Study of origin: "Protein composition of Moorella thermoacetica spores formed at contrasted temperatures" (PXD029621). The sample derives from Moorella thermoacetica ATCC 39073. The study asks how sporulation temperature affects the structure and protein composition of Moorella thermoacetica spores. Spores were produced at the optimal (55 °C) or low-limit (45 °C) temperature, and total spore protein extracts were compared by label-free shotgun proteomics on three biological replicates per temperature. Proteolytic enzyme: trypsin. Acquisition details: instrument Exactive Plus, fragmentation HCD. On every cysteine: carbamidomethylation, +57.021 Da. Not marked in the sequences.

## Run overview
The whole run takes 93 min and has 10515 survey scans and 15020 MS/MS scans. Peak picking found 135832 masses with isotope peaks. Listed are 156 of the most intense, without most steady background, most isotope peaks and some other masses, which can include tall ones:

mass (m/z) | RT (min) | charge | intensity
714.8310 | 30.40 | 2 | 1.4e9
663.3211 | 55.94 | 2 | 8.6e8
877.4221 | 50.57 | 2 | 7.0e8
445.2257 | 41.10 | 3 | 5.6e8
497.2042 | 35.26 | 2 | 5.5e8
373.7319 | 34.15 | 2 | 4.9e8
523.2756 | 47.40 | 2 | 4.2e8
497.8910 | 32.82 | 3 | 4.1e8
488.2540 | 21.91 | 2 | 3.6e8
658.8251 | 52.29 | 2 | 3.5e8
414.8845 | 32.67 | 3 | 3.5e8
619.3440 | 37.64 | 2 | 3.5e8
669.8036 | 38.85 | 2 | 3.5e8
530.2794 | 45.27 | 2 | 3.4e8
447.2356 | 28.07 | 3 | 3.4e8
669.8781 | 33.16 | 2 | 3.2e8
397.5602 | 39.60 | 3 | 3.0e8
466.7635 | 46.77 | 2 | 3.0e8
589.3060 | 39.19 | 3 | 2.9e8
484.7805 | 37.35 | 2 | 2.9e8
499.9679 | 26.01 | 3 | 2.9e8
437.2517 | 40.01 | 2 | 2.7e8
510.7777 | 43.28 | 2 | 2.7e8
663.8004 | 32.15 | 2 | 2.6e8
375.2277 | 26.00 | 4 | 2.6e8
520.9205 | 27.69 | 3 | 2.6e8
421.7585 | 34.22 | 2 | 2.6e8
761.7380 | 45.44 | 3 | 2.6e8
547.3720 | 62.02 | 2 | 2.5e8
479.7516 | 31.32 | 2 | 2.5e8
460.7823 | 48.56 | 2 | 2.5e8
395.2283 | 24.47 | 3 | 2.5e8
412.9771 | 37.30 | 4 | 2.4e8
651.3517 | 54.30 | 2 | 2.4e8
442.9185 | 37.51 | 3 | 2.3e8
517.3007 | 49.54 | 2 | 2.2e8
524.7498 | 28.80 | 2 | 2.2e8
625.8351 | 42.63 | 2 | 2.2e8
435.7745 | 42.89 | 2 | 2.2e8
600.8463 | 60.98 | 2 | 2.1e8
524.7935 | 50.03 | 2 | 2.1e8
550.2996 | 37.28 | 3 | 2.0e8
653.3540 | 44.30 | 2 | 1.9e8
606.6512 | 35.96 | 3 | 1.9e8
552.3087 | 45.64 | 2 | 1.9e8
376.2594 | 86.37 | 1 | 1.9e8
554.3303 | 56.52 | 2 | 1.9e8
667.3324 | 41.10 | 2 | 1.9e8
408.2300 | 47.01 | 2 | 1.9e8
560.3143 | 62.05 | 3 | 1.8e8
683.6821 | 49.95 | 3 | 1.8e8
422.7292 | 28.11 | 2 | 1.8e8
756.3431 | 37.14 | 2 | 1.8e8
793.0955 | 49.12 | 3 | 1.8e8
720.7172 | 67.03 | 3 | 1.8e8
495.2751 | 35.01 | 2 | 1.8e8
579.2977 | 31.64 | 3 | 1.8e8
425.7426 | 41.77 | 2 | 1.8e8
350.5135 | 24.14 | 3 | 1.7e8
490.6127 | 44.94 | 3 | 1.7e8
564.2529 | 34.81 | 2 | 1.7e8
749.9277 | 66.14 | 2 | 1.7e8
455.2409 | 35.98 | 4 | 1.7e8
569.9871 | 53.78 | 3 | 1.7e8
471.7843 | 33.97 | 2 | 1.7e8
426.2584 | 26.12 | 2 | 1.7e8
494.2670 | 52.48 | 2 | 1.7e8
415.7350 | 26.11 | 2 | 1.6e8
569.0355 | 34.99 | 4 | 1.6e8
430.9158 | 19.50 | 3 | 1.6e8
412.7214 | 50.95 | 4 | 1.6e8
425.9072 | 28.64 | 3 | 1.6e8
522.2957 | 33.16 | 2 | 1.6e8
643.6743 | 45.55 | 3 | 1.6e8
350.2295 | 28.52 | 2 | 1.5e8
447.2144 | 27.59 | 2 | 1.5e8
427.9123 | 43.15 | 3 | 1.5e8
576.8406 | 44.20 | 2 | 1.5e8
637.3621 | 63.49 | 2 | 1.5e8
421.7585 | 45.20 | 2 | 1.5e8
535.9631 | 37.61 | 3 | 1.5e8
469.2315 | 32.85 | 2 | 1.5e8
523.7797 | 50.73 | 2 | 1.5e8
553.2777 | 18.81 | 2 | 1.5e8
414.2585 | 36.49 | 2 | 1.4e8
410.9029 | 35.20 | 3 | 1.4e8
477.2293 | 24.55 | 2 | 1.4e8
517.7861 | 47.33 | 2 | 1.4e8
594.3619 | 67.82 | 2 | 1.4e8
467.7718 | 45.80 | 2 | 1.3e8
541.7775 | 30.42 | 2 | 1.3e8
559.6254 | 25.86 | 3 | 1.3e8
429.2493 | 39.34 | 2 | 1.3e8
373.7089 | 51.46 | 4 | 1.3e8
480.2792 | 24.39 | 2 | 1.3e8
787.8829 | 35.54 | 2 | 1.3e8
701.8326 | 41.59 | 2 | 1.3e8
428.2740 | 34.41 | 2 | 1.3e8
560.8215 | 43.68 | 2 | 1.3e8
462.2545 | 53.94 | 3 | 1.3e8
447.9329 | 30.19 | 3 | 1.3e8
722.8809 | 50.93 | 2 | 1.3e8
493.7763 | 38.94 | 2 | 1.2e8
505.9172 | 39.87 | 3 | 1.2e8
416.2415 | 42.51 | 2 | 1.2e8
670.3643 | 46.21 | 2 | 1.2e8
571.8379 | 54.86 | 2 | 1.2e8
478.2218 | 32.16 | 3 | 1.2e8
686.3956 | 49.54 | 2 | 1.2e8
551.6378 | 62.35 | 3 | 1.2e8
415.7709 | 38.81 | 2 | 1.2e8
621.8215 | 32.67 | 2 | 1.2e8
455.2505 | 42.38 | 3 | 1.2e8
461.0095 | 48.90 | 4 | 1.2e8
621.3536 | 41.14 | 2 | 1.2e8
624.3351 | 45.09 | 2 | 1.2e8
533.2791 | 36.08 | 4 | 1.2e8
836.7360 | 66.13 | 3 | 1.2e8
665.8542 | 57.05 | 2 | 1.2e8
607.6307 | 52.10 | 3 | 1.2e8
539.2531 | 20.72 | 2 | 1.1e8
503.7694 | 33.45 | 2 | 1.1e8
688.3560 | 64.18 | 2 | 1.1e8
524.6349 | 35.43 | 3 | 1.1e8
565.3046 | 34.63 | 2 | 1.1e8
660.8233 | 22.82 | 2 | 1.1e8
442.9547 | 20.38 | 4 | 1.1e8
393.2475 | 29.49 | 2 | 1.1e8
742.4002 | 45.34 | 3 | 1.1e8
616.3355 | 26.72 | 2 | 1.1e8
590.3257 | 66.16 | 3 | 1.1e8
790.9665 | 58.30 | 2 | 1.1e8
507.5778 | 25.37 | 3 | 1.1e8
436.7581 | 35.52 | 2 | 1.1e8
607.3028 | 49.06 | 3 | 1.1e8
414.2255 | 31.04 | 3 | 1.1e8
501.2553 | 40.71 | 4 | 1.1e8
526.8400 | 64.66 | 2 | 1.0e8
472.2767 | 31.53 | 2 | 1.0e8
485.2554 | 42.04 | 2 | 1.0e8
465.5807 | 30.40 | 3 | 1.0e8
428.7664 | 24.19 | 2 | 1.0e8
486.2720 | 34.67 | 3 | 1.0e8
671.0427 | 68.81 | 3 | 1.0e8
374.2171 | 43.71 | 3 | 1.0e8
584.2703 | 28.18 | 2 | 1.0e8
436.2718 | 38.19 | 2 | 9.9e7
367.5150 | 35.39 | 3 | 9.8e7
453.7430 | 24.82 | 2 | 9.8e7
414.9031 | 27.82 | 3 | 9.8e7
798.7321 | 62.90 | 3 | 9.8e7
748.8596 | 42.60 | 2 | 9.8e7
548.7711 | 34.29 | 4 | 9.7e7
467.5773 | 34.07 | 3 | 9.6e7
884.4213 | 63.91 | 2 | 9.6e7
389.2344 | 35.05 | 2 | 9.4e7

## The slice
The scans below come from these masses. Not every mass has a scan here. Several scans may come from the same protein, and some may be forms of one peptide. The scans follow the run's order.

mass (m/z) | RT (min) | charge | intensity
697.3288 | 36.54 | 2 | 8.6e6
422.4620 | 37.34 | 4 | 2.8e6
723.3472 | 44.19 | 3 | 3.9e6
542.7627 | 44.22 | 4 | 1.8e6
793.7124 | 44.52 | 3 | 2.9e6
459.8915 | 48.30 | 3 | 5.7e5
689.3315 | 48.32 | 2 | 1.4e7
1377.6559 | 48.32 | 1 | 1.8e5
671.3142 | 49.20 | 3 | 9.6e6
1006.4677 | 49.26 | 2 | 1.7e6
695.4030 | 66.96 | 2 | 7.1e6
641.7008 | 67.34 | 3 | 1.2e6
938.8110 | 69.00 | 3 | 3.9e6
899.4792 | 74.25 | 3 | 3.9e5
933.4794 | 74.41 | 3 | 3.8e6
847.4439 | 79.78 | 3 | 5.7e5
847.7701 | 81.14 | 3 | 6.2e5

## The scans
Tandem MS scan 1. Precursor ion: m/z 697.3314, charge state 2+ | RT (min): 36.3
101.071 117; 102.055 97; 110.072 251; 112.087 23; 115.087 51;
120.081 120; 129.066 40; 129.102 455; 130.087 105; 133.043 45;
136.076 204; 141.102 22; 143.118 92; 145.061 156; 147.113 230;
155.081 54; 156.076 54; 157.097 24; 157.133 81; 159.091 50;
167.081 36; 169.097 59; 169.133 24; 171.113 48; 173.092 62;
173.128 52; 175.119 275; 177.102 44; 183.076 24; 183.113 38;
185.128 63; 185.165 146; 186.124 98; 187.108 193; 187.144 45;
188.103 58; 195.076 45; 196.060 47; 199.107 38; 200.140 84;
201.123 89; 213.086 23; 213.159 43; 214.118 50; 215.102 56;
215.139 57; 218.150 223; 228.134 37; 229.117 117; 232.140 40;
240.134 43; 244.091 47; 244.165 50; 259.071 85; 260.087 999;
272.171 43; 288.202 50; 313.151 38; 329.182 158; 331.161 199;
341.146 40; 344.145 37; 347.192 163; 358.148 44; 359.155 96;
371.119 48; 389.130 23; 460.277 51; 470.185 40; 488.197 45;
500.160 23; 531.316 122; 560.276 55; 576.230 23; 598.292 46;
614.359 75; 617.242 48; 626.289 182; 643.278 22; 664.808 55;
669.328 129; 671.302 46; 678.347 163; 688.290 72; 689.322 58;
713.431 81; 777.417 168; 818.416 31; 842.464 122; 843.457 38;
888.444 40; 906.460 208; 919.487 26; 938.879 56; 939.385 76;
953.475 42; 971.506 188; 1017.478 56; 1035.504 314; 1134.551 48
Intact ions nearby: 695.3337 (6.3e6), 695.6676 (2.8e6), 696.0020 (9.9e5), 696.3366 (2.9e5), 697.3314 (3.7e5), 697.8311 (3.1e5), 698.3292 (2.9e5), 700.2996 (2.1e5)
Plausible peptides:
1. SGDVEEVM(ox)AIEAK, high, 99%
Protein: glucose-6-phosphate isomerase (Moth_0508, Q2RL51)
Peak annotations: 147.113 -> y1; 218.150 -> y2; 347.192 -> y3; 460.277 -> y4; 531.316 -> y5; 678.347 -> y6; 777.417 -> y7; 906.460 -> y8; 1035.504 -> y9; 145.061 -> b2; 260.087 -> b3; 359.155 -> b4; 488.197 -> b5; 617.242 -> b6; 129.102 -> y1-H2O; 130.087 -> y1-NH3; 200.140 -> y2-H2O; 201.123 -> y2-NH3; 329.182 -> y3-H2O; 331.161 -> y6-NH3^2+; 842.464 -> y8-CH4SO; 888.444 -> y8-H2O; 971.506 -> y9-CH4SO; 341.146 -> b4-H2O; 470.185 -> b5-H2O; 157.133 -> int. AI-CO; 185.128 -> int. AI; 187.108 -> int. DV-CO; 215.102 -> int. DV; 229.117 -> int. VE; 344.145 -> int. DVE; 102.055 -> imm. E

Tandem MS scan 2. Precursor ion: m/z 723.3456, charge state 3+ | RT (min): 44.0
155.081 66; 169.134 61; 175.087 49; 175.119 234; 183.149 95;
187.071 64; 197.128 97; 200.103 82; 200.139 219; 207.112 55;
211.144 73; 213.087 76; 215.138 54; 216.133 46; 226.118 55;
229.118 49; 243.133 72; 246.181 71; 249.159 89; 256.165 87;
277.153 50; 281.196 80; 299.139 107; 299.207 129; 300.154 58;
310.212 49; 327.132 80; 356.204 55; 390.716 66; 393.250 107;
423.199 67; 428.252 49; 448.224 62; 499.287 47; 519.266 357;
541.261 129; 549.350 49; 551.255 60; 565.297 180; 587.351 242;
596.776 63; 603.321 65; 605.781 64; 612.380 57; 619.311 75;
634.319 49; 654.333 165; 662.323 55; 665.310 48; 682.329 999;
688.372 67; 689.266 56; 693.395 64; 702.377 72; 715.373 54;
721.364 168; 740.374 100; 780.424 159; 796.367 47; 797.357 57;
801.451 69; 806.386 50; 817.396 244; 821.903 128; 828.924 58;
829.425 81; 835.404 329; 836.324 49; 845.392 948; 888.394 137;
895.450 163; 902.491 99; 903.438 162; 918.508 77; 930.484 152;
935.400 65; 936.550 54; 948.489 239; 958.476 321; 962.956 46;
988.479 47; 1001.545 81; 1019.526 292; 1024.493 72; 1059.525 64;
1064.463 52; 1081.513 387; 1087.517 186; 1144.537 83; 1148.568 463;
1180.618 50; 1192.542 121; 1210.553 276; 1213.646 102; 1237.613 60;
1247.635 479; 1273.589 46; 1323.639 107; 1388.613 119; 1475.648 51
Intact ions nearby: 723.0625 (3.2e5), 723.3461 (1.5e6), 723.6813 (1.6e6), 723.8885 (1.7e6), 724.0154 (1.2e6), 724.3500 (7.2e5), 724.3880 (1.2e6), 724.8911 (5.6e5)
Plausible peptides:
1. RGAAYYYLEGEDSKGDFVK, high, 99%
Protein: glucose-6-phosphate isomerase (Moth_0508, Q2RL51)
Peak annotations: 246.181 -> y2; 393.250 -> y3; 197.128 -> y3^2+; 565.297 -> y5; 693.395 -> y6; 780.424 -> y7; 390.716 -> y7^2+; 895.450 -> y8; 448.224 -> y8^2+; 1024.493 -> y9; 1081.513 -> y10; 541.261 -> y10^2+; 1210.553 -> y11; 605.781 -> y11^2+; 1323.639 -> y12; 662.323 -> y12^2+; 356.204 -> b4; 519.266 -> b5; 682.329 -> b6; 845.392 -> b7; 423.199 -> b7^2+; 958.476 -> b8; 1087.517 -> b9; 1144.537 -> b10; 1273.589 -> b11; 1388.613 -> b12; 1475.648 -> b13; 888.394 -> b16^2+; 1192.542 -> y11-H2O; 596.776 -> y11-H2O^2+; 654.333 -> a6; 817.396 -> a7; 930.484 -> a8; 1059.525 -> a9; 187.071 -> int. EG; 200.103 -> int. GAA; 215.138 -> int. LE-CO; 216.133 -> int. SK; 243.133 -> int. LE; 249.159 -> int. YL-CO; 277.153 -> int. YL; 299.139 -> int. YY-CO; 300.154 -> int. LEG; 327.132 -> int. YY

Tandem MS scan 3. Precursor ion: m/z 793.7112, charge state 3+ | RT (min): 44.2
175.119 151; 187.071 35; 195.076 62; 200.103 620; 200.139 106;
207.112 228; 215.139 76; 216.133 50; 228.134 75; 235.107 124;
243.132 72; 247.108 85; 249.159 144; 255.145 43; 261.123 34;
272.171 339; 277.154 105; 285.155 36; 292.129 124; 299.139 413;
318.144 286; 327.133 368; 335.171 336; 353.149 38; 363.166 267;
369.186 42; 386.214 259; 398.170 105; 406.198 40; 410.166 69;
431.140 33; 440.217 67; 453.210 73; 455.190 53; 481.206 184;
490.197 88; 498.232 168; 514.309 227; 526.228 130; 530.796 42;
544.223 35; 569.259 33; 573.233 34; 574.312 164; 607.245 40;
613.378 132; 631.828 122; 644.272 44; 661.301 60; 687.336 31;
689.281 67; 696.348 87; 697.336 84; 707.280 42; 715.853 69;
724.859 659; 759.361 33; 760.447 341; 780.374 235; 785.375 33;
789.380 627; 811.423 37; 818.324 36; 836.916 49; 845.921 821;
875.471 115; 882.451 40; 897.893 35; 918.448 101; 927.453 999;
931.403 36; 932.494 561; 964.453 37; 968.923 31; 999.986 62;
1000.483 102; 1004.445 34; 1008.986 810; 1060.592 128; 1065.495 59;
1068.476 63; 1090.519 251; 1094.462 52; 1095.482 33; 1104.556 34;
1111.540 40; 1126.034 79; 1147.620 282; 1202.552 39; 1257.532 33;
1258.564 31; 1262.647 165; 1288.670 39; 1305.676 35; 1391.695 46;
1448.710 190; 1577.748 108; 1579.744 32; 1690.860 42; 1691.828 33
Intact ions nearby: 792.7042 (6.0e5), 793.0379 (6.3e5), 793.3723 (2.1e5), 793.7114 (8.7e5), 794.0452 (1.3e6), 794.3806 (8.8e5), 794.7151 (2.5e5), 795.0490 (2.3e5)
Plausible peptides:
1. GAAYYYLEGEDSKGDFVKNPR, high, 99%
Protein: glucose-6-phosphate isomerase (Moth_0508, Q2RL51)
Peak annotations: 175.119 -> y1; 272.171 -> y2; 386.214 -> y3; 514.309 -> y4; 613.378 -> y5; 760.447 -> y6; 875.471 -> y7; 932.494 -> y8; 1060.592 -> y9; 530.796 -> y9^2+; 1147.620 -> y10; 574.312 -> y10^2+; 1262.647 -> y11; 631.828 -> y11^2+; 1391.695 -> y12; 696.348 -> y12^2+; 1448.710 -> y13; 724.859 -> y13^2+; 1577.748 -> y14; 789.380 -> y14^2+; 845.921 -> y15^2+; 927.453 -> y16^2+; 1008.986 -> y17^2+; 1090.519 -> y18^2+; 1126.034 -> y19^2+; 200.103 -> b3; 363.166 -> b4; 526.228 -> b5; 255.145 -> y2-NH3; 369.186 -> y3-NH3; 687.336 -> y12-H2O^2+; 715.853 -> y13-H2O^2+; 780.374 -> y14-H2O^2+; 836.916 -> y15-H2O^2+; 918.448 -> y16-H2O^2+; 999.986 -> y17-H2O^2+; 335.171 -> a4; 498.232 -> a5; 187.071 -> int. EG; 207.112 -> int. AY-CO; 215.139 -> int. LE-CO; 216.133 -> int. SK; 235.107 -> int. AY; 243.132 -> int. LE; 249.159 -> int. YL-CO; 277.154 -> int. YL; 299.139 -> int. YY-CO; 327.133 -> int. YY; 398.170 -> int. AYY; 406.198 -> int. YLE; 431.140 -> int. EGED; 440.217 -> int. YYL; 490.197 -> int. YYY; 569.259 -> int. YYLE; 1000.483 -> y17-H2O^2+ isotope

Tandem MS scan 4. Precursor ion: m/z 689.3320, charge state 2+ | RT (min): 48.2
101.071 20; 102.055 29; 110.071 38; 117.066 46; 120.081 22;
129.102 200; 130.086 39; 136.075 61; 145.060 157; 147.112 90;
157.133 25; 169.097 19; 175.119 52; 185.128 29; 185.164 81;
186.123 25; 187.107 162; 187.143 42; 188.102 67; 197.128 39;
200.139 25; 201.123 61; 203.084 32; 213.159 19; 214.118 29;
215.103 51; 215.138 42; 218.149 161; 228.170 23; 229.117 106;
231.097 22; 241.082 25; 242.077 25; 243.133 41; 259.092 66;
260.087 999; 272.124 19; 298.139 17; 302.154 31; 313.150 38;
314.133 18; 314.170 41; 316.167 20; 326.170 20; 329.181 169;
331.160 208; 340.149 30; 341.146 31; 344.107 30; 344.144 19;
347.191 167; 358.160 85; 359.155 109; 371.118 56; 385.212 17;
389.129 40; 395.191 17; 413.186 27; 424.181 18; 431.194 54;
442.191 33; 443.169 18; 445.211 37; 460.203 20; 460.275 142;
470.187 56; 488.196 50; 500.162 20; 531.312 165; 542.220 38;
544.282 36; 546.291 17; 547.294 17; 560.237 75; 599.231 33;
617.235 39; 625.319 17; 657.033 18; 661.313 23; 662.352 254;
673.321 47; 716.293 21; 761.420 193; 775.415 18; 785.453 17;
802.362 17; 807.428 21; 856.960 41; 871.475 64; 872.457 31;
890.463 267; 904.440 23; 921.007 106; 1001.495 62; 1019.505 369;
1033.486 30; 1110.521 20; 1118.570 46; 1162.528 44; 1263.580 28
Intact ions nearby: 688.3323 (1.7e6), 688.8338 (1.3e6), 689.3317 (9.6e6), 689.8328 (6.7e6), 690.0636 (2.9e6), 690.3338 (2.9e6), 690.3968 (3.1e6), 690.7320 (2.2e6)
Compared with scan 1, the neutral mass is about 16.00 Da lighter. The peaks in common include scan 1's b4, b5, b6, y1, y2, y3, y4 and y5. Moved by the same mass: scan 1's y6 to 662.352, y7 to 761.420, y8 to 890.463, y9 to 1019.505.
Plausible peptides:
1. SGDVEEVMAIEAK, high, 99%
Protein: glucose-6-phosphate isomerase (Moth_0508, Q2RL51)
Peak annotations: 147.112 -> y1; 218.149 -> y2; 347.191 -> y3; 460.275 -> y4; 531.312 -> y5; 662.352 -> y6; 761.420 -> y7; 890.463 -> y8; 1019.505 -> y9; 1118.570 -> y10; 145.060 -> b2; 260.087 -> b3; 359.155 -> b4; 488.196 -> b5; 617.235 -> b6; 129.102 -> y1-H2O; 130.086 -> y1-NH3; 200.139 -> y2-H2O; 201.123 -> y2-NH3; 329.181 -> y3-H2O; 872.457 -> y8-H2O; 1001.495 -> y9-H2O; 242.077 -> b3-H2O; 341.146 -> b4-H2O; 470.187 -> b5-H2O; 599.231 -> b6-H2O; 117.066 -> a2; 331.160 -> a4; 460.203 -> a5; 157.133 -> int. AI-CO; 185.128 -> int. AI; 187.107 -> int. DV-CO; 203.084 -> int. MA; 215.103 -> int. DV; 215.138 -> int. IE-CO; 229.117 -> int. VE; 231.097 -> int. EE-CO; 241.082 -> int. EE-H2O; 243.133 -> int. IE; 259.092 -> int. EE; 272.124 -> int. GDV; 302.154 -> int. VMA; 314.170 -> int. AIE; 316.167 -> int. MAI; 340.149 -> int. VEE-H2O; 344.144 -> int. DVE; 358.160 -> int. VEE; 431.194 -> int. EVMA; 445.211 -> int. MAIE; 102.055 -> imm. E

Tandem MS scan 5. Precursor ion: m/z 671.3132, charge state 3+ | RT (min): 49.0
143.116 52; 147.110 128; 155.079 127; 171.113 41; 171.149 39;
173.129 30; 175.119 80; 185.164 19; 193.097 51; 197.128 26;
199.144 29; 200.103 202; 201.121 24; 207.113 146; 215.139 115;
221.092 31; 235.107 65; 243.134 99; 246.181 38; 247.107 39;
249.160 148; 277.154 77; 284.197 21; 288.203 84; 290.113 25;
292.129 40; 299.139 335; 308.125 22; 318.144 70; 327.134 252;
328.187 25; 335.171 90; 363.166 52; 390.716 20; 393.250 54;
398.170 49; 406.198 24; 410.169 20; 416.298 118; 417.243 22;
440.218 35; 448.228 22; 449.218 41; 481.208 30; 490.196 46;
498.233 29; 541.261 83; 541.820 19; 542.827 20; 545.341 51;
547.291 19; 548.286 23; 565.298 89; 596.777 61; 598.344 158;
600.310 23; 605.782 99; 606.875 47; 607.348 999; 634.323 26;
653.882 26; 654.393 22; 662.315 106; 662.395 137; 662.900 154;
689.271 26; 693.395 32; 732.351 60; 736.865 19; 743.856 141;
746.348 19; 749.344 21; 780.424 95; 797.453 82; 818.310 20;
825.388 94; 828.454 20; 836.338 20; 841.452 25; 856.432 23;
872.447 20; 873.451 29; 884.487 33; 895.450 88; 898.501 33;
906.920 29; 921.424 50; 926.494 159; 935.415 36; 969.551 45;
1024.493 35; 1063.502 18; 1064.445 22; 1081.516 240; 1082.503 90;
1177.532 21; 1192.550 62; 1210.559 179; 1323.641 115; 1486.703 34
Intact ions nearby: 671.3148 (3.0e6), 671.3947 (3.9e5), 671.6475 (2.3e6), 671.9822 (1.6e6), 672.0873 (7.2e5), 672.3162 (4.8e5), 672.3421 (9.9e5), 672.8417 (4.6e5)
Relative to scan 2, the neutral mass is about 156.10 Da lighter. The peaks in common include that scan's y8, y8^2+, y9, y10, y10^2+, y11, y11^2+ and y12. Moved by the same mass: scan 2's b4 to 200.103 (b3 here), b5 to 363.166 (b4 here).
Plausible peptides:
1. GAAYYYLEGEDSKGDFVK, high, 99%
Protein: glucose-6-phosphate isomerase (Moth_0508, Q2RL51)
Peak annotations: 147.110 -> y1; 246.181 -> y2; 393.250 -> y3; 197.128 -> y3^2+; 565.298 -> y5; 693.395 -> y6; 780.424 -> y7; 390.716 -> y7^2+; 895.450 -> y8; 448.228 -> y8^2+; 1024.493 -> y9; 1081.516 -> y10; 541.261 -> y10^2+; 1210.559 -> y11; 605.782 -> y11^2+; 1323.641 -> y12; 1486.703 -> y13; 743.856 -> y13^2+; 825.388 -> y14^2+; 906.920 -> y15^2+; 200.103 -> b3; 363.166 -> b4; 547.291 -> y5-H2O; 1063.502 -> y10-H2O; 1192.550 -> y11-H2O; 596.777 -> y11-H2O^2+; 335.171 -> a4; 398.170 -> int. AYY; 406.198 -> int. YLE; 440.218 -> int. YYL; 490.196 -> int. YYY

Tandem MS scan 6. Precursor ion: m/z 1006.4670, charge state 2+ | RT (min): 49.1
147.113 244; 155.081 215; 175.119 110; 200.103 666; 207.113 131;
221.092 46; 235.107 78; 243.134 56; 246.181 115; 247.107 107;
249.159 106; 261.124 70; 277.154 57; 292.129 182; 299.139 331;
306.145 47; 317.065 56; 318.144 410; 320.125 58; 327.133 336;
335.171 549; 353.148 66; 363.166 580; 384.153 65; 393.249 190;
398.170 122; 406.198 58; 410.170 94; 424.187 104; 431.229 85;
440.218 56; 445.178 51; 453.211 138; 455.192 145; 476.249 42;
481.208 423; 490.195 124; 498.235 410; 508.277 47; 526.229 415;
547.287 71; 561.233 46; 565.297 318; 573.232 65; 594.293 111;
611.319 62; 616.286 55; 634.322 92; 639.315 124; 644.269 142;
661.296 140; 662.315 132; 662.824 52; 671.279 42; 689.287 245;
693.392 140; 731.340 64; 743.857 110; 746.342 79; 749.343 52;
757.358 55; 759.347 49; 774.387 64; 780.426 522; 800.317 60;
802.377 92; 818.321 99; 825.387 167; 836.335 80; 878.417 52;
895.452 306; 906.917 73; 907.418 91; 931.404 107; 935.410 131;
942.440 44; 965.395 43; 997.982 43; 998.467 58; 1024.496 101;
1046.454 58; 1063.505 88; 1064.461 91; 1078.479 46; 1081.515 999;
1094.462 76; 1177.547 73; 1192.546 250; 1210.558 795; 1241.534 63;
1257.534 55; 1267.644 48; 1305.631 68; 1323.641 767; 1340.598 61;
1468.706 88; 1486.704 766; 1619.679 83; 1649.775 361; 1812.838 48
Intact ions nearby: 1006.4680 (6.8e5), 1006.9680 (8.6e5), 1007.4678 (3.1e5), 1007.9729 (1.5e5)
The same neutral mass as scan 5, in a different charge state and at about the same time. Shared peaks include that scan's y9, y10, y11, y12, y13, y13^2+, y14^2+ and y15^2+.
Plausible peptides:
1. GAAYYYLEGEDSKGDFVK, high, 99%
Protein: glucose-6-phosphate isomerase (Moth_0508, Q2RL51)
Peak annotations: 147.113 -> y1; 246.181 -> y2; 393.249 -> y3; 508.277 -> y4; 565.297 -> y5; 693.392 -> y6; 780.426 -> y7; 895.452 -> y8; 1024.496 -> y9; 1081.515 -> y10; 1210.558 -> y11; 1323.641 -> y12; 1486.704 -> y13; 743.857 -> y13^2+; 1649.775 -> y14; 825.387 -> y14^2+; 1812.838 -> y15; 906.917 -> y15^2+; 942.440 -> y16^2+; 200.103 -> b3; 363.166 -> b4; 526.229 -> b5; 689.287 -> b6; 802.377 -> b7; 1619.679 -> b15; 547.287 -> y5-H2O; 878.417 -> y8-NH3; 1063.505 -> y10-H2O; 1192.546 -> y11-H2O; 1305.631 -> y12-H2O; 1468.706 -> y13-H2O; 671.279 -> b6-H2O; 335.171 -> a4; 498.235 -> a5; 661.296 -> a6; 207.113 -> int. AY-CO; 235.107 -> int. AY; 243.134 -> int. LE; 249.159 -> int. YL-CO; 277.154 -> int. YL; 299.139 -> int. YY-CO; 306.145 -> int. AAY; 320.125 -> int. GDF; 327.133 -> int. YY; 398.170 -> int. AYY; 406.198 -> int. YLE; 440.218 -> int. YYL; 490.195 -> int. YYY; 561.233 -> int. AYYY; 907.418 -> y15^2+ isotope

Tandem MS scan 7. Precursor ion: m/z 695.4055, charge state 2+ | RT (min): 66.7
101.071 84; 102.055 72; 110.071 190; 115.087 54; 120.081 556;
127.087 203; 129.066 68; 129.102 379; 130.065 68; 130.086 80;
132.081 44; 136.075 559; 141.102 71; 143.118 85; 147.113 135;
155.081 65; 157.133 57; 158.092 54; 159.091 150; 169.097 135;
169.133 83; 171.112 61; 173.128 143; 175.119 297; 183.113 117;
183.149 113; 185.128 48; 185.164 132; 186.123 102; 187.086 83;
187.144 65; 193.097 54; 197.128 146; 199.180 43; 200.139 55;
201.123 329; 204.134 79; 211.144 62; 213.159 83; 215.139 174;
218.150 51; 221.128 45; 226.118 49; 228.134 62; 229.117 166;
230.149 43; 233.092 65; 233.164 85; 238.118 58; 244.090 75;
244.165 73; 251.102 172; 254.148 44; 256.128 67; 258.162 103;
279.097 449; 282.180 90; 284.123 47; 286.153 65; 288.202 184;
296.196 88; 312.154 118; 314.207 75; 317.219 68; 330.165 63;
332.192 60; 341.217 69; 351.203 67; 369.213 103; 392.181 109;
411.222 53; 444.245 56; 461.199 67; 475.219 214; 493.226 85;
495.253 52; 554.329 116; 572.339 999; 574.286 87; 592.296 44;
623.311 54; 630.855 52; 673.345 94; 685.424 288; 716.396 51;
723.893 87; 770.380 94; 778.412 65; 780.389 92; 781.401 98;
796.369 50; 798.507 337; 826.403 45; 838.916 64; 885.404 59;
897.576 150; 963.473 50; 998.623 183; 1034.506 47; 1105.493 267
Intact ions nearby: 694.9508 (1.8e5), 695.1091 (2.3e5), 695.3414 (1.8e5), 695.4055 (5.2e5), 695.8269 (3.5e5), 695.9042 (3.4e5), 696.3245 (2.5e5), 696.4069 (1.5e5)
Plausible peptides:
1. YDITVILPGTIGK, high, 99%
Protein: glucose-6-phosphate isomerase (Moth_0508, Q2RL51)
Peak annotations: 147.113 -> y1; 204.134 -> y2; 317.219 -> y3; 572.339 -> y6; 685.424 -> y7; 798.507 -> y8; 897.576 -> y9; 998.623 -> y10; 279.097 -> b2; 392.181 -> b3; 493.226 -> b4; 592.296 -> b5; 129.102 -> y1-H2O; 130.086 -> y1-NH3; 186.123 -> y2-H2O; 554.329 -> y6-H2O; 475.219 -> b4-H2O; 574.286 -> b5-H2O; 251.102 -> a2; 238.118 -> int. PGT-H2O; 256.128 -> int. PGT; 296.196 -> int. ITV-H2O; 312.154 -> int. DIT-H2O; 314.207 -> int. ITV; 330.165 -> int. DIT; 369.213 -> int. LPGT; 136.075 -> imm. Y
Apparently also in the isolation window: VWGYDFYGDLR [z=2] - 175.119 -> y1; 286.153 -> b2; 288.202 -> y2; 623.311 -> y5; 770.380 -> y6; 885.404 -> y7; 1105.493 -> y9

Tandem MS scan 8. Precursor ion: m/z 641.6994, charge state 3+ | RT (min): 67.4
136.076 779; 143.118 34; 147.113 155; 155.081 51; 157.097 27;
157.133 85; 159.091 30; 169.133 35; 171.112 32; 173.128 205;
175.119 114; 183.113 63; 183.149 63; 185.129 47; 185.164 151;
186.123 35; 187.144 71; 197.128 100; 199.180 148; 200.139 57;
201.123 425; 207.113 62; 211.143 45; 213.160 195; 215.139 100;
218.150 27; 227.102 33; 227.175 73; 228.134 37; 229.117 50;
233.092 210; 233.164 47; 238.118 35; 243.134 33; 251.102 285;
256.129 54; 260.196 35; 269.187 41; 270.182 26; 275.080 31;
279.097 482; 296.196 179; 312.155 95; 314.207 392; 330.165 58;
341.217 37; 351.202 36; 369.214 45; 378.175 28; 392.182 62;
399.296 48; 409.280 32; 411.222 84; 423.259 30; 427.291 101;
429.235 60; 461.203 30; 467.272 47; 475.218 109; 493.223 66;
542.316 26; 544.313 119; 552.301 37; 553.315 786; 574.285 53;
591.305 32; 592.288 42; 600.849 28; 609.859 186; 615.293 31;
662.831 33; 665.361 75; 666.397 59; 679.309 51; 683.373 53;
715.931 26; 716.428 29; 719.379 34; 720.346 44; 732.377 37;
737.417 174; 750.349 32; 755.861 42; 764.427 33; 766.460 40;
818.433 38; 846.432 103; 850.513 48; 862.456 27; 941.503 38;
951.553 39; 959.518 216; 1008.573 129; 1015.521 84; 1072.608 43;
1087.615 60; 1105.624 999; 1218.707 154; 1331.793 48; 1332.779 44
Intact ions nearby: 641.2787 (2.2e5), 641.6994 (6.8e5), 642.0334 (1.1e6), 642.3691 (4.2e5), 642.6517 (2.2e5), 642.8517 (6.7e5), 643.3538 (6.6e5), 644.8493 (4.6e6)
Against scan 7, the neutral mass is about 533.28 Da heavier. The peaks in common include that scan's b2, b3, b4 and y1. Moved by the same mass: that scan's y2 to 737.417 (y6 here), y3 to 850.513 (y7 here), y6 to 1105.624 (y10 here), y7 to 1218.707 (y11 here), y8 to 1331.793 (y12 here).
Plausible peptides:
1. YDITVILPGTIGKEYIK, high, 99%
Protein: glucose-6-phosphate isomerase (Moth_0508, Q2RL51)
Peak annotations: 147.113 -> y1; 260.196 -> y2; 423.259 -> y3; 552.301 -> y4; 737.417 -> y6; 369.214 -> y6^2+; 850.513 -> y7; 951.553 -> y8; 1008.573 -> y9; 1105.624 -> y10; 553.315 -> y10^2+; 1218.707 -> y11; 609.859 -> y11^2+; 1331.793 -> y12; 666.397 -> y12^2+; 715.931 -> y13^2+; 766.460 -> y14^2+; 279.097 -> b2; 392.182 -> b3; 493.223 -> b4; 467.272 -> y8-H2O^2+; 1087.615 -> y10-H2O; 544.313 -> y10-H2O^2+; 600.849 -> y11-H2O^2+; 475.218 -> b4-H2O; 574.285 -> b5-H2O; 251.102 -> a2; 143.118 -> int. IG-CO; 155.081 -> int. PG; 171.112 -> int. IG; 173.128 -> int. TV-CO; 183.113 -> int. TV-H2O; 183.149 -> int. LP-CO; 185.164 -> int. VI-CO; 186.123 -> int. GK; 187.144 -> int. IT-CO; 197.128 -> int. IT-H2O; 199.180 -> int. IL-CO; 201.123 -> int. TV; 211.143 -> int. LP; 213.160 -> int. VI; 215.139 -> int. IT; 227.175 -> int. IL; 229.117 -> int. DI; 238.118 -> int. PGT-H2O; 256.129 -> int. PGT; 296.196 -> int. ITV-H2O; 312.155 -> int. DIT-H2O; 314.207 -> int. ITV; 330.165 -> int. DIT; 427.291 -> int. ITVI; 429.235 -> int. DITV; 136.076 -> imm. Y; 716.428 -> y13^2+ isotope

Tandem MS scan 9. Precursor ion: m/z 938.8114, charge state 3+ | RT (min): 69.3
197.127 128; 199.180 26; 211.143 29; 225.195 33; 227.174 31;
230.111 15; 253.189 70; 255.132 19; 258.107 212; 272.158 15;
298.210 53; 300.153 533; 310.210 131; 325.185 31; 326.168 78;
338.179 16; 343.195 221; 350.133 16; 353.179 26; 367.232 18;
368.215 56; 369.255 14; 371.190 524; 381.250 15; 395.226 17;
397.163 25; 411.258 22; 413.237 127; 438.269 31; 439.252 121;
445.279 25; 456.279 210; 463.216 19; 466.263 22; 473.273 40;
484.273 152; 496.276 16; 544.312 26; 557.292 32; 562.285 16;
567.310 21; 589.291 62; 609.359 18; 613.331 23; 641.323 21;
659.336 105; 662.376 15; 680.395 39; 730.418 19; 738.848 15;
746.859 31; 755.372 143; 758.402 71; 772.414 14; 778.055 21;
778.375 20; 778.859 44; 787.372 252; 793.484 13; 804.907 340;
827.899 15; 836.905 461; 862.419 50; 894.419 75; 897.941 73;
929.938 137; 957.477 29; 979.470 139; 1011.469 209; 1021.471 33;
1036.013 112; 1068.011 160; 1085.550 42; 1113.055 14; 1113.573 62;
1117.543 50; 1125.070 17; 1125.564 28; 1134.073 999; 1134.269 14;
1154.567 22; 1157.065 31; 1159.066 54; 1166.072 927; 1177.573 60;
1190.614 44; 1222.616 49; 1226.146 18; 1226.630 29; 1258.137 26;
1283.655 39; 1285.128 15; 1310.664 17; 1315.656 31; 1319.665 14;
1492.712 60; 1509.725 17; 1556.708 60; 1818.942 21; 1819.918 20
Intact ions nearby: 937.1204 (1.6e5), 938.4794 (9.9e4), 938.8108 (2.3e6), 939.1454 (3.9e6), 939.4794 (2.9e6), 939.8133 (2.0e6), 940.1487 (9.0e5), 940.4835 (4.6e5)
Plausible peptides:
1. LADALPVLYADVPPSDRPLYYM(ox)YR, high, 99%
Protein: glucose-6-phosphate isomerase (Moth_0508, Q2RL51)
Peak annotations: 338.179 -> y2; 1021.471 -> y7; 1177.573 -> y8; 589.291 -> y8^2+; 738.848 -> y11^2+; 787.372 -> y12^2+; 836.905 -> y13^2+; 894.419 -> y14^2+; 929.938 -> y15^2+; 1011.469 -> y16^2+; 1068.011 -> y17^2+; 1117.543 -> y18^2+; 1166.072 -> y19^2+; 1222.616 -> y20^2+; 1258.137 -> y21^2+; 300.153 -> b3; 371.190 -> b4; 484.273 -> b5; 680.395 -> b7; 793.484 -> b8; 957.477 -> y7-CH4SO; 1113.573 -> y8-CH4SO; 557.292 -> y8-CH4SO^2+; 1556.708 -> y12-NH3; 755.372 -> y12-CH4SO^2+; 778.859 -> y12-NH3^2+; 804.907 -> y13-CH4SO^2+; 827.899 -> y13-H2O^2+; 862.419 -> y14-CH4SO^2+; 897.941 -> y15-CH4SO^2+; 979.470 -> y16-CH4SO^2+; 1036.013 -> y17-CH4SO^2+; 1085.550 -> y18-CH4SO^2+; 1134.073 -> y19-CH4SO^2+; 1157.065 -> y19-H2O^2+; 1190.614 -> y20-CH4SO^2+; 353.179 -> b4-H2O; 466.263 -> b5-H2O; 272.158 -> a3; 343.195 -> a4; 456.279 -> a5; 197.127 -> int. PV; 211.143 -> int. LP; 258.107 -> int. ADA; 310.210 -> int. LPV; 350.133 -> int. YAD; 381.250 -> int. ALPV; 463.216 -> int. LYAD; 473.273 -> int. PVLY; 544.312 -> int. PVLYA; 659.336 -> int. PVLYAD

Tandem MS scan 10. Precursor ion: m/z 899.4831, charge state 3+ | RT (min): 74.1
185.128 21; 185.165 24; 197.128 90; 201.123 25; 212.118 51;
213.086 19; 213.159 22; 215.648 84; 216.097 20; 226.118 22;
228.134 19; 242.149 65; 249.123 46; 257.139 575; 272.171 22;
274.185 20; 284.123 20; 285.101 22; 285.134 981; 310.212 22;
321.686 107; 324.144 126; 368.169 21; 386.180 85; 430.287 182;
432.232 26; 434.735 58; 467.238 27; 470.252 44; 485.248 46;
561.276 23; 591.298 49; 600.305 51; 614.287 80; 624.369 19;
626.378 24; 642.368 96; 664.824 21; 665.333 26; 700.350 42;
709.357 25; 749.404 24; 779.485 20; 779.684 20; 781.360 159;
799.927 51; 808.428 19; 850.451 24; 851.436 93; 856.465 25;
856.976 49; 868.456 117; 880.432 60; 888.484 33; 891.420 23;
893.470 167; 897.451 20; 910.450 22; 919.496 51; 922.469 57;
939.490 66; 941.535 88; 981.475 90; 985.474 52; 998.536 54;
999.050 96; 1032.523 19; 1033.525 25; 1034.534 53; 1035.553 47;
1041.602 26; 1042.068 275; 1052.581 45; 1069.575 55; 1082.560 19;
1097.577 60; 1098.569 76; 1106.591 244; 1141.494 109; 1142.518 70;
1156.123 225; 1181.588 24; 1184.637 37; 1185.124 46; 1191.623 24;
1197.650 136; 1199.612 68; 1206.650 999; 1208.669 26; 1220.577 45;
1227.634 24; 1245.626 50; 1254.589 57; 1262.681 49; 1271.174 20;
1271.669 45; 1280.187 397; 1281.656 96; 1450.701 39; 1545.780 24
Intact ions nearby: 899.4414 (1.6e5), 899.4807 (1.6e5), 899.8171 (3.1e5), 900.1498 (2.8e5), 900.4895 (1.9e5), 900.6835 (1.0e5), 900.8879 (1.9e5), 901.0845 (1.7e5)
Plausible peptides:
1. HFTVESNGLLTFAAGVLAPEPDVRR, fairly high, 90%
Protein: glucose-6-phosphate isomerase (Moth_0508, Q2RL51)
Peak annotations: 430.287 -> y3; 215.648 -> y3^2+; 642.368 -> y5; 321.686 -> y5^2+; 868.456 -> y7; 434.735 -> y7^2+; 939.490 -> y8; 470.252 -> y8^2+; 1052.581 -> y9; 1208.669 -> y11; 749.404 -> y14^2+; 799.927 -> y15^2+; 856.465 -> y16^2+; 941.535 -> y18^2+; 998.536 -> y19^2+; 1042.068 -> y20^2+; 1106.591 -> y21^2+; 1156.123 -> y22^2+; 1206.650 -> y23^2+; 1280.187 -> y24^2+; 285.134 -> b2; 386.180 -> b3; 485.248 -> b4; 614.287 -> b5; 985.474 -> b9; 1098.569 -> b10; 1199.612 -> b11; 600.305 -> b11^2+; 709.357 -> b13^2+; 1545.780 -> b15; 624.369 -> y5-H2O; 850.451 -> y7-H2O; 851.436 -> y7-NH3; 922.469 -> y8-NH3; 1035.553 -> y9-NH3; 1262.681 -> y12-NH3; 1097.577 -> y21-H2O^2+; 1197.650 -> y23-H2O^2+; 1271.174 -> y24-H2O^2+; 1271.669 -> y24-NH3^2+; 368.169 -> b3-H2O; 467.238 -> b4-H2O; 1181.588 -> b11-H2O; 591.298 -> b11-H2O^2+; 664.824 -> b12-H2O^2+; 665.333 -> b12-NH3^2+; 700.350 -> b13-H2O^2+; 257.139 -> a2; 893.470 -> precursor-H2O^3+; 185.128 -> int. LA; 185.165 -> int. VL-CO; 201.123 -> int. TV; 213.086 -> int. PD; 213.159 -> int. VL; 228.134 -> int. AGV; 249.123 -> int. FT

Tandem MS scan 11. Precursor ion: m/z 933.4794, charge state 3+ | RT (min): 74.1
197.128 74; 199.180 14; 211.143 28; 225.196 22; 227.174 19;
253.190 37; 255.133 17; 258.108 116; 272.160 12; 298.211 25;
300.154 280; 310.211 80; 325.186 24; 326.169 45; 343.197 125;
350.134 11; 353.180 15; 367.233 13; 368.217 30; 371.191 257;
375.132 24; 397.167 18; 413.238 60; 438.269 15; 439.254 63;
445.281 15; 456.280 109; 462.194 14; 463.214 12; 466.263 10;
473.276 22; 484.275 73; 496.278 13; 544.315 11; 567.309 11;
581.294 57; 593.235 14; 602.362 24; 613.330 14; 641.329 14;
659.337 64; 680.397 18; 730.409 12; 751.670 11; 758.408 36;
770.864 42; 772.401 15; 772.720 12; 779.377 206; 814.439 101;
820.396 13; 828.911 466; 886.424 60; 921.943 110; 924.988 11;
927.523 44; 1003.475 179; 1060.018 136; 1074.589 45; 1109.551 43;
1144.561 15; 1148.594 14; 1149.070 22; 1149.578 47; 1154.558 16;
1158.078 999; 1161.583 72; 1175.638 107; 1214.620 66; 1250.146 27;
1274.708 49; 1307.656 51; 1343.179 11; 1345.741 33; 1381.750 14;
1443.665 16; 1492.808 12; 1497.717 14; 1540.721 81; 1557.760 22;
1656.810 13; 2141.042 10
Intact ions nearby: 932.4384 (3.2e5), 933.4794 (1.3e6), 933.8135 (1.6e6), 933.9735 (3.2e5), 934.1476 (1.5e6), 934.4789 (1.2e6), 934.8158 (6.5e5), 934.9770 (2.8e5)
Against scan 9, this peptide measures about 16.00 Da lighter. The peaks in common include that scan's b3, b4, b5 and b7. Shifted by that mass, divided by the ion's charge: that scan's y8 to 1161.583, y8^2+ to 581.294, y12^2+ to 779.377, y13^2+ to 828.911, y14^2+ to 886.424.
Plausible peptides:
1. LADALPVLYADVPPSDRPLYYMYR, high, 99%
Protein: glucose-6-phosphate isomerase (Moth_0508, Q2RL51)
Peak annotations: 1161.583 -> y8; 581.294 -> y8^2+; 1557.760 -> y12; 779.377 -> y12^2+; 1656.810 -> y13; 828.911 -> y13^2+; 886.424 -> y14^2+; 921.943 -> y15^2+; 1003.475 -> y16^2+; 1060.018 -> y17^2+; 1109.551 -> y18^2+; 1158.078 -> y19^2+; 1214.620 -> y20^2+; 1250.146 -> y21^2+; 1307.656 -> y22^2+; 1343.179 -> y23^2+; 300.154 -> b3; 371.191 -> b4; 484.275 -> b5; 680.397 -> b7; 1144.561 -> y8-NH3; 1443.665 -> y11-NH3; 1540.721 -> y12-NH3; 770.864 -> y12-NH3^2+; 820.396 -> y13-NH3^2+; 1149.070 -> y19-H2O^2+; 353.180 -> b4-H2O; 466.263 -> b5-H2O; 272.160 -> a3; 343.197 -> a4; 456.280 -> a5; 197.128 -> int. PV; 211.143 -> int. LP; 258.108 -> int. ADA; 310.211 -> int. LPV; 350.134 -> int. YAD; 463.214 -> int. LYAD; 473.276 -> int. PVLY; 544.315 -> int. PVLYA; 659.337 -> int. PVLYAD; 1149.578 -> y19-H2O^2+ isotope
Apparently also in the isolation window: MDQFAVTFLPDNITVR [z=2] - 375.132 -> b3; 593.235 -> b5; 602.362 -> y5; 814.439 -> y7; 927.523 -> y8; 1074.589 -> y9; 1175.638 -> y10; 1274.708 -> y11; 1345.741 -> y12; 1492.808 -> y13

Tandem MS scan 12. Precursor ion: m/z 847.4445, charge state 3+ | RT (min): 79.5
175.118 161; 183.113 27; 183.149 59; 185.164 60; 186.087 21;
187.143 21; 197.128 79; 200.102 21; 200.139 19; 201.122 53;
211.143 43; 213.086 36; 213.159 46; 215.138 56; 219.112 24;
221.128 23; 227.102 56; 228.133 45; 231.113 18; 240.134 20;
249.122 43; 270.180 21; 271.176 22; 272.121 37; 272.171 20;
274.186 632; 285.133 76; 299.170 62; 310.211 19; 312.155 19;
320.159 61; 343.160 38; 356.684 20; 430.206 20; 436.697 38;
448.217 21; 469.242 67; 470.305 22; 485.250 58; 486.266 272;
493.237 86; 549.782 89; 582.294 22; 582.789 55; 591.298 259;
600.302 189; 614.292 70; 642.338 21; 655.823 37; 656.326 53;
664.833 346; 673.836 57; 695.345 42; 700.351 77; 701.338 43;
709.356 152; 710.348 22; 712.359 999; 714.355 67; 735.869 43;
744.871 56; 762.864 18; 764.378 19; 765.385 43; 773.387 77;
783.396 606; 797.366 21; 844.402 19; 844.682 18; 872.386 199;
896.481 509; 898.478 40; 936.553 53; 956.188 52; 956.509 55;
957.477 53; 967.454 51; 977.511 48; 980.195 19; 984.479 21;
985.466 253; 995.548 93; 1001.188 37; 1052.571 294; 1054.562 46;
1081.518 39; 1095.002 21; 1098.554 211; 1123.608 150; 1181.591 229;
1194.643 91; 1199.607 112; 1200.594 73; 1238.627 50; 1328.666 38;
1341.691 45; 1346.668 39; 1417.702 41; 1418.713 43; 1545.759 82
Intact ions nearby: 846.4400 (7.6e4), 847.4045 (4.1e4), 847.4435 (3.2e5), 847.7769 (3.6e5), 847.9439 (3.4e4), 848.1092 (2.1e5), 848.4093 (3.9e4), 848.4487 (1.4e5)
Compared with scan 10, the neutral mass is about 156.12 Da lighter. The peaks in common include that scan's b4, b5, b9, b10, b11, b11^2+, b13^2+ and b15. Moved by the same mass, divided by the ion's charge: that scan's y7^2+ to 356.684 (y6^2+ here), y9 to 896.481 (y8 here), y11 to 1052.571 (y10 here).
Plausible peptides:
1. HFTVESNGLLTFAAGVLAPEPDVR, high, 99%
Protein: glucose-6-phosphate isomerase (Moth_0508, Q2RL51)
Peak annotations: 175.118 -> y1; 274.186 -> y2; 486.266 -> y4; 712.359 -> y6; 356.684 -> y6^2+; 783.396 -> y7; 896.481 -> y8; 995.548 -> y9; 1052.571 -> y10; 1123.608 -> y11; 1194.643 -> y12; 285.133 -> b2; 485.250 -> b4; 614.292 -> b5; 872.386 -> b8; 436.697 -> b8^2+; 985.466 -> b9; 493.237 -> b9^2+; 1098.554 -> b10; 549.782 -> b10^2+; 1199.607 -> b11; 600.302 -> b11^2+; 1346.668 -> b12; 673.836 -> b12^2+; 1417.702 -> b13; 709.356 -> b13^2+; 744.871 -> b14^2+; 1545.759 -> b15; 773.387 -> b15^2+; 469.242 -> y4-NH3; 765.385 -> y7-H2O; 967.454 -> b9-H2O; 1081.518 -> b10-NH3; 1181.591 -> b11-H2O; 591.298 -> b11-H2O^2+; 1328.666 -> b12-H2O; 664.833 -> b12-H2O^2+; 700.351 -> b13-H2O^2+; 735.869 -> b14-H2O^2+; 764.378 -> b15-H2O^2+; 957.477 -> a9; 183.113 -> int. TV-H2O; 185.164 -> int. VL-CO; 187.143 -> int. LT-CO; 197.128 -> int. LT-H2O; 200.102 -> int. AAG; 201.122 -> int. TV; 213.086 -> int. PD; 213.159 -> int. VL; 215.138 -> int. LT; 219.112 -> int. FA; 221.128 -> int. FT-CO; 227.102 -> int. PE; 228.133 -> int. AGV; 231.113 -> int. FT-H2O; 249.122 -> int. FT; 270.180 -> int. GVL; 299.170 -> int. AAGV; 312.155 -> int. PDV; 320.159 -> int. TFA; 1418.713 -> b13 isotope

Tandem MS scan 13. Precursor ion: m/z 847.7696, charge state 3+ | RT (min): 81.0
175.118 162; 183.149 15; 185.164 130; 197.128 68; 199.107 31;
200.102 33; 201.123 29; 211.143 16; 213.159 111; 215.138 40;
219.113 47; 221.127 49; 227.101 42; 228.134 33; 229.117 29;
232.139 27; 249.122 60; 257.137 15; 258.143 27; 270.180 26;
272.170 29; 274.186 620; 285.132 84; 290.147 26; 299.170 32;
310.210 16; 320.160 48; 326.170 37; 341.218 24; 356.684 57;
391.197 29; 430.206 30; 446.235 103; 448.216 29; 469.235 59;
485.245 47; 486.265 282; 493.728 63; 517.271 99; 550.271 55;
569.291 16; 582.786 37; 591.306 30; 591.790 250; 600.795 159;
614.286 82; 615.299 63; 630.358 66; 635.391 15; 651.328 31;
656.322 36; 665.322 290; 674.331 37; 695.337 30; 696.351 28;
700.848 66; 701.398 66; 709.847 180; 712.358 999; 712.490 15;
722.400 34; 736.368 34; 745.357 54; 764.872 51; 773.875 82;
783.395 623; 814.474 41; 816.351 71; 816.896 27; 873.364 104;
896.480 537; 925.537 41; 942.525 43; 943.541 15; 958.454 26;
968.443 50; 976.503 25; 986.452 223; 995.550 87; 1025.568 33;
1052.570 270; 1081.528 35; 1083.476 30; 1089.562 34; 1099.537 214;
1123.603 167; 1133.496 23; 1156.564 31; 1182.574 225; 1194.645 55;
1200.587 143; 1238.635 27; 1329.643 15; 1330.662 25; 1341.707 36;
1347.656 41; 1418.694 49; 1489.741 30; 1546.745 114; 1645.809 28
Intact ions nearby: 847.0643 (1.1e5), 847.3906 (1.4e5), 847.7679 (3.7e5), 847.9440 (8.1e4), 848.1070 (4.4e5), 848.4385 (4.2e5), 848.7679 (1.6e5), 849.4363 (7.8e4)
Compared with scan 12, this peptide measures about 0.98 Da heavier. Shared peaks include that scan's y6, y6^2+, y7, y8, y9, y10, y11 and y12. Shifted by that mass, divided by the ion's charge: that scan's b8 to 873.364, b9 to 986.452, b9^2+ to 493.728, b10 to 1099.537, b10^2+ to 550.271.
Plausible peptides:
1. HFTVESN(deam)GLLTFAAGVLAPEPDVR, high, 98%
Protein: glucose-6-phosphate isomerase (Moth_0508, Q2RL51)
Peak annotations: 175.118 -> y1; 274.186 -> y2; 486.265 -> y4; 615.299 -> y5; 712.358 -> y6; 356.684 -> y6^2+; 783.395 -> y7; 896.480 -> y8; 995.550 -> y9; 1052.570 -> y10; 1123.603 -> y11; 1194.645 -> y12; 1341.707 -> y13; 285.132 -> b2; 485.245 -> b4; 614.286 -> b5; 816.351 -> b7; 873.364 -> b8; 986.452 -> b9; 493.728 -> b9^2+; 1099.537 -> b10; 550.271 -> b10^2+; 1200.587 -> b11; 600.795 -> b11^2+; 1347.656 -> b12; 674.331 -> b12^2+; 1418.694 -> b13; 709.847 -> b13^2+; 1489.741 -> b14; 745.357 -> b14^2+; 1546.745 -> b15; 773.875 -> b15^2+; 1645.809 -> b16; 469.235 -> y4-NH3; 695.337 -> y6-NH3; 968.443 -> b9-H2O; 1081.528 -> b10-H2O; 1182.574 -> b11-H2O; 591.790 -> b11-H2O^2+; 1329.643 -> b12-H2O; 665.322 -> b12-H2O^2+; 700.848 -> b13-H2O^2+; 736.368 -> b14-H2O^2+; 764.872 -> b15-H2O^2+; 257.137 -> a2; 958.454 -> a9; 185.164 -> int. VL-CO; 197.128 -> int. LT-H2O; 199.107 -> int. PE-CO; 200.102 -> int. AAG; 201.123 -> int. TV; 213.159 -> int. VL; 215.138 -> int. LT; 219.113 -> int. FA; 221.127 -> int. FT-CO; 227.101 -> int. PE; 228.134 -> int. AGV; 229.117 -> int. VE; 249.122 -> int. FT; 270.180 -> int. GVL; 290.147 -> int. FAA; 299.170 -> int. AAGV; 320.160 -> int. TFA; 341.218 -> int. AGVL; 391.197 -> int. TFAA

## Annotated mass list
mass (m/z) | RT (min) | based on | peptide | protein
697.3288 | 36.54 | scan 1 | SGDVEEVM(ox)AIEAK | glucose-6-phosphate isomerase (Q2RL51)
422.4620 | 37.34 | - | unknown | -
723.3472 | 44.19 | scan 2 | RGAAYYYLEGEDSKGDFVK | glucose-6-phosphate isomerase (Q2RL51)
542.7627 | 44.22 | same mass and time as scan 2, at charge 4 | RGAAYYYLEGEDSKGDFVK | glucose-6-phosphate isomerase (Q2RL51)
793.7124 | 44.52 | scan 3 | GAAYYYLEGEDSKGDFVKNPR | glucose-6-phosphate isomerase (Q2RL51)
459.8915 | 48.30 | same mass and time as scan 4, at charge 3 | SGDVEEVMAIEAK | glucose-6-phosphate isomerase (Q2RL51)
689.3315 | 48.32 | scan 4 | SGDVEEVMAIEAK | glucose-6-phosphate isomerase (Q2RL51)
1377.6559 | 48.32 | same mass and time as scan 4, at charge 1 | SGDVEEVMAIEAK | glucose-6-phosphate isomerase (Q2RL51)
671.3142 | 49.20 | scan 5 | GAAYYYLEGEDSKGDFVK | glucose-6-phosphate isomerase (Q2RL51)
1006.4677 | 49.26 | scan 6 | GAAYYYLEGEDSKGDFVK | glucose-6-phosphate isomerase (Q2RL51)
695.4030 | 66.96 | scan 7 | YDITVILPGTIGK | glucose-6-phosphate isomerase (Q2RL51)
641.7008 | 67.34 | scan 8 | YDITVILPGTIGKEYIK | glucose-6-phosphate isomerase (Q2RL51)
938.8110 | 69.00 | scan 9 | LADALPVLYADVPPSDRPLYYM(ox)YR | glucose-6-phosphate isomerase (Q2RL51)
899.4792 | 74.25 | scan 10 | HFTVESNGLLTFAAGVLAPEPDVRR | glucose-6-phosphate isomerase (Q2RL51)
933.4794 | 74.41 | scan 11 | LADALPVLYADVPPSDRPLYYMYR | glucose-6-phosphate isomerase (Q2RL51)
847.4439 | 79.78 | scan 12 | HFTVESNGLLTFAAGVLAPEPDVR | glucose-6-phosphate isomerase (Q2RL51)
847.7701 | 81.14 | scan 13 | HFTVESN(deam)GLLTFAAGVLAPEPDVR | glucose-6-phosphate isomerase (Q2RL51)

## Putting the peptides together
- Scans 1, 2, 3, 4, 5, 6, 7, 8, 9, 10, 11, 12 and 13: 9 peptides of glucose-6-phosphate isomerase (Moth_0508, Q2RL51). These scans cover residues 6-54, 72-88, 125-137 and 181-202 of its 244 residues.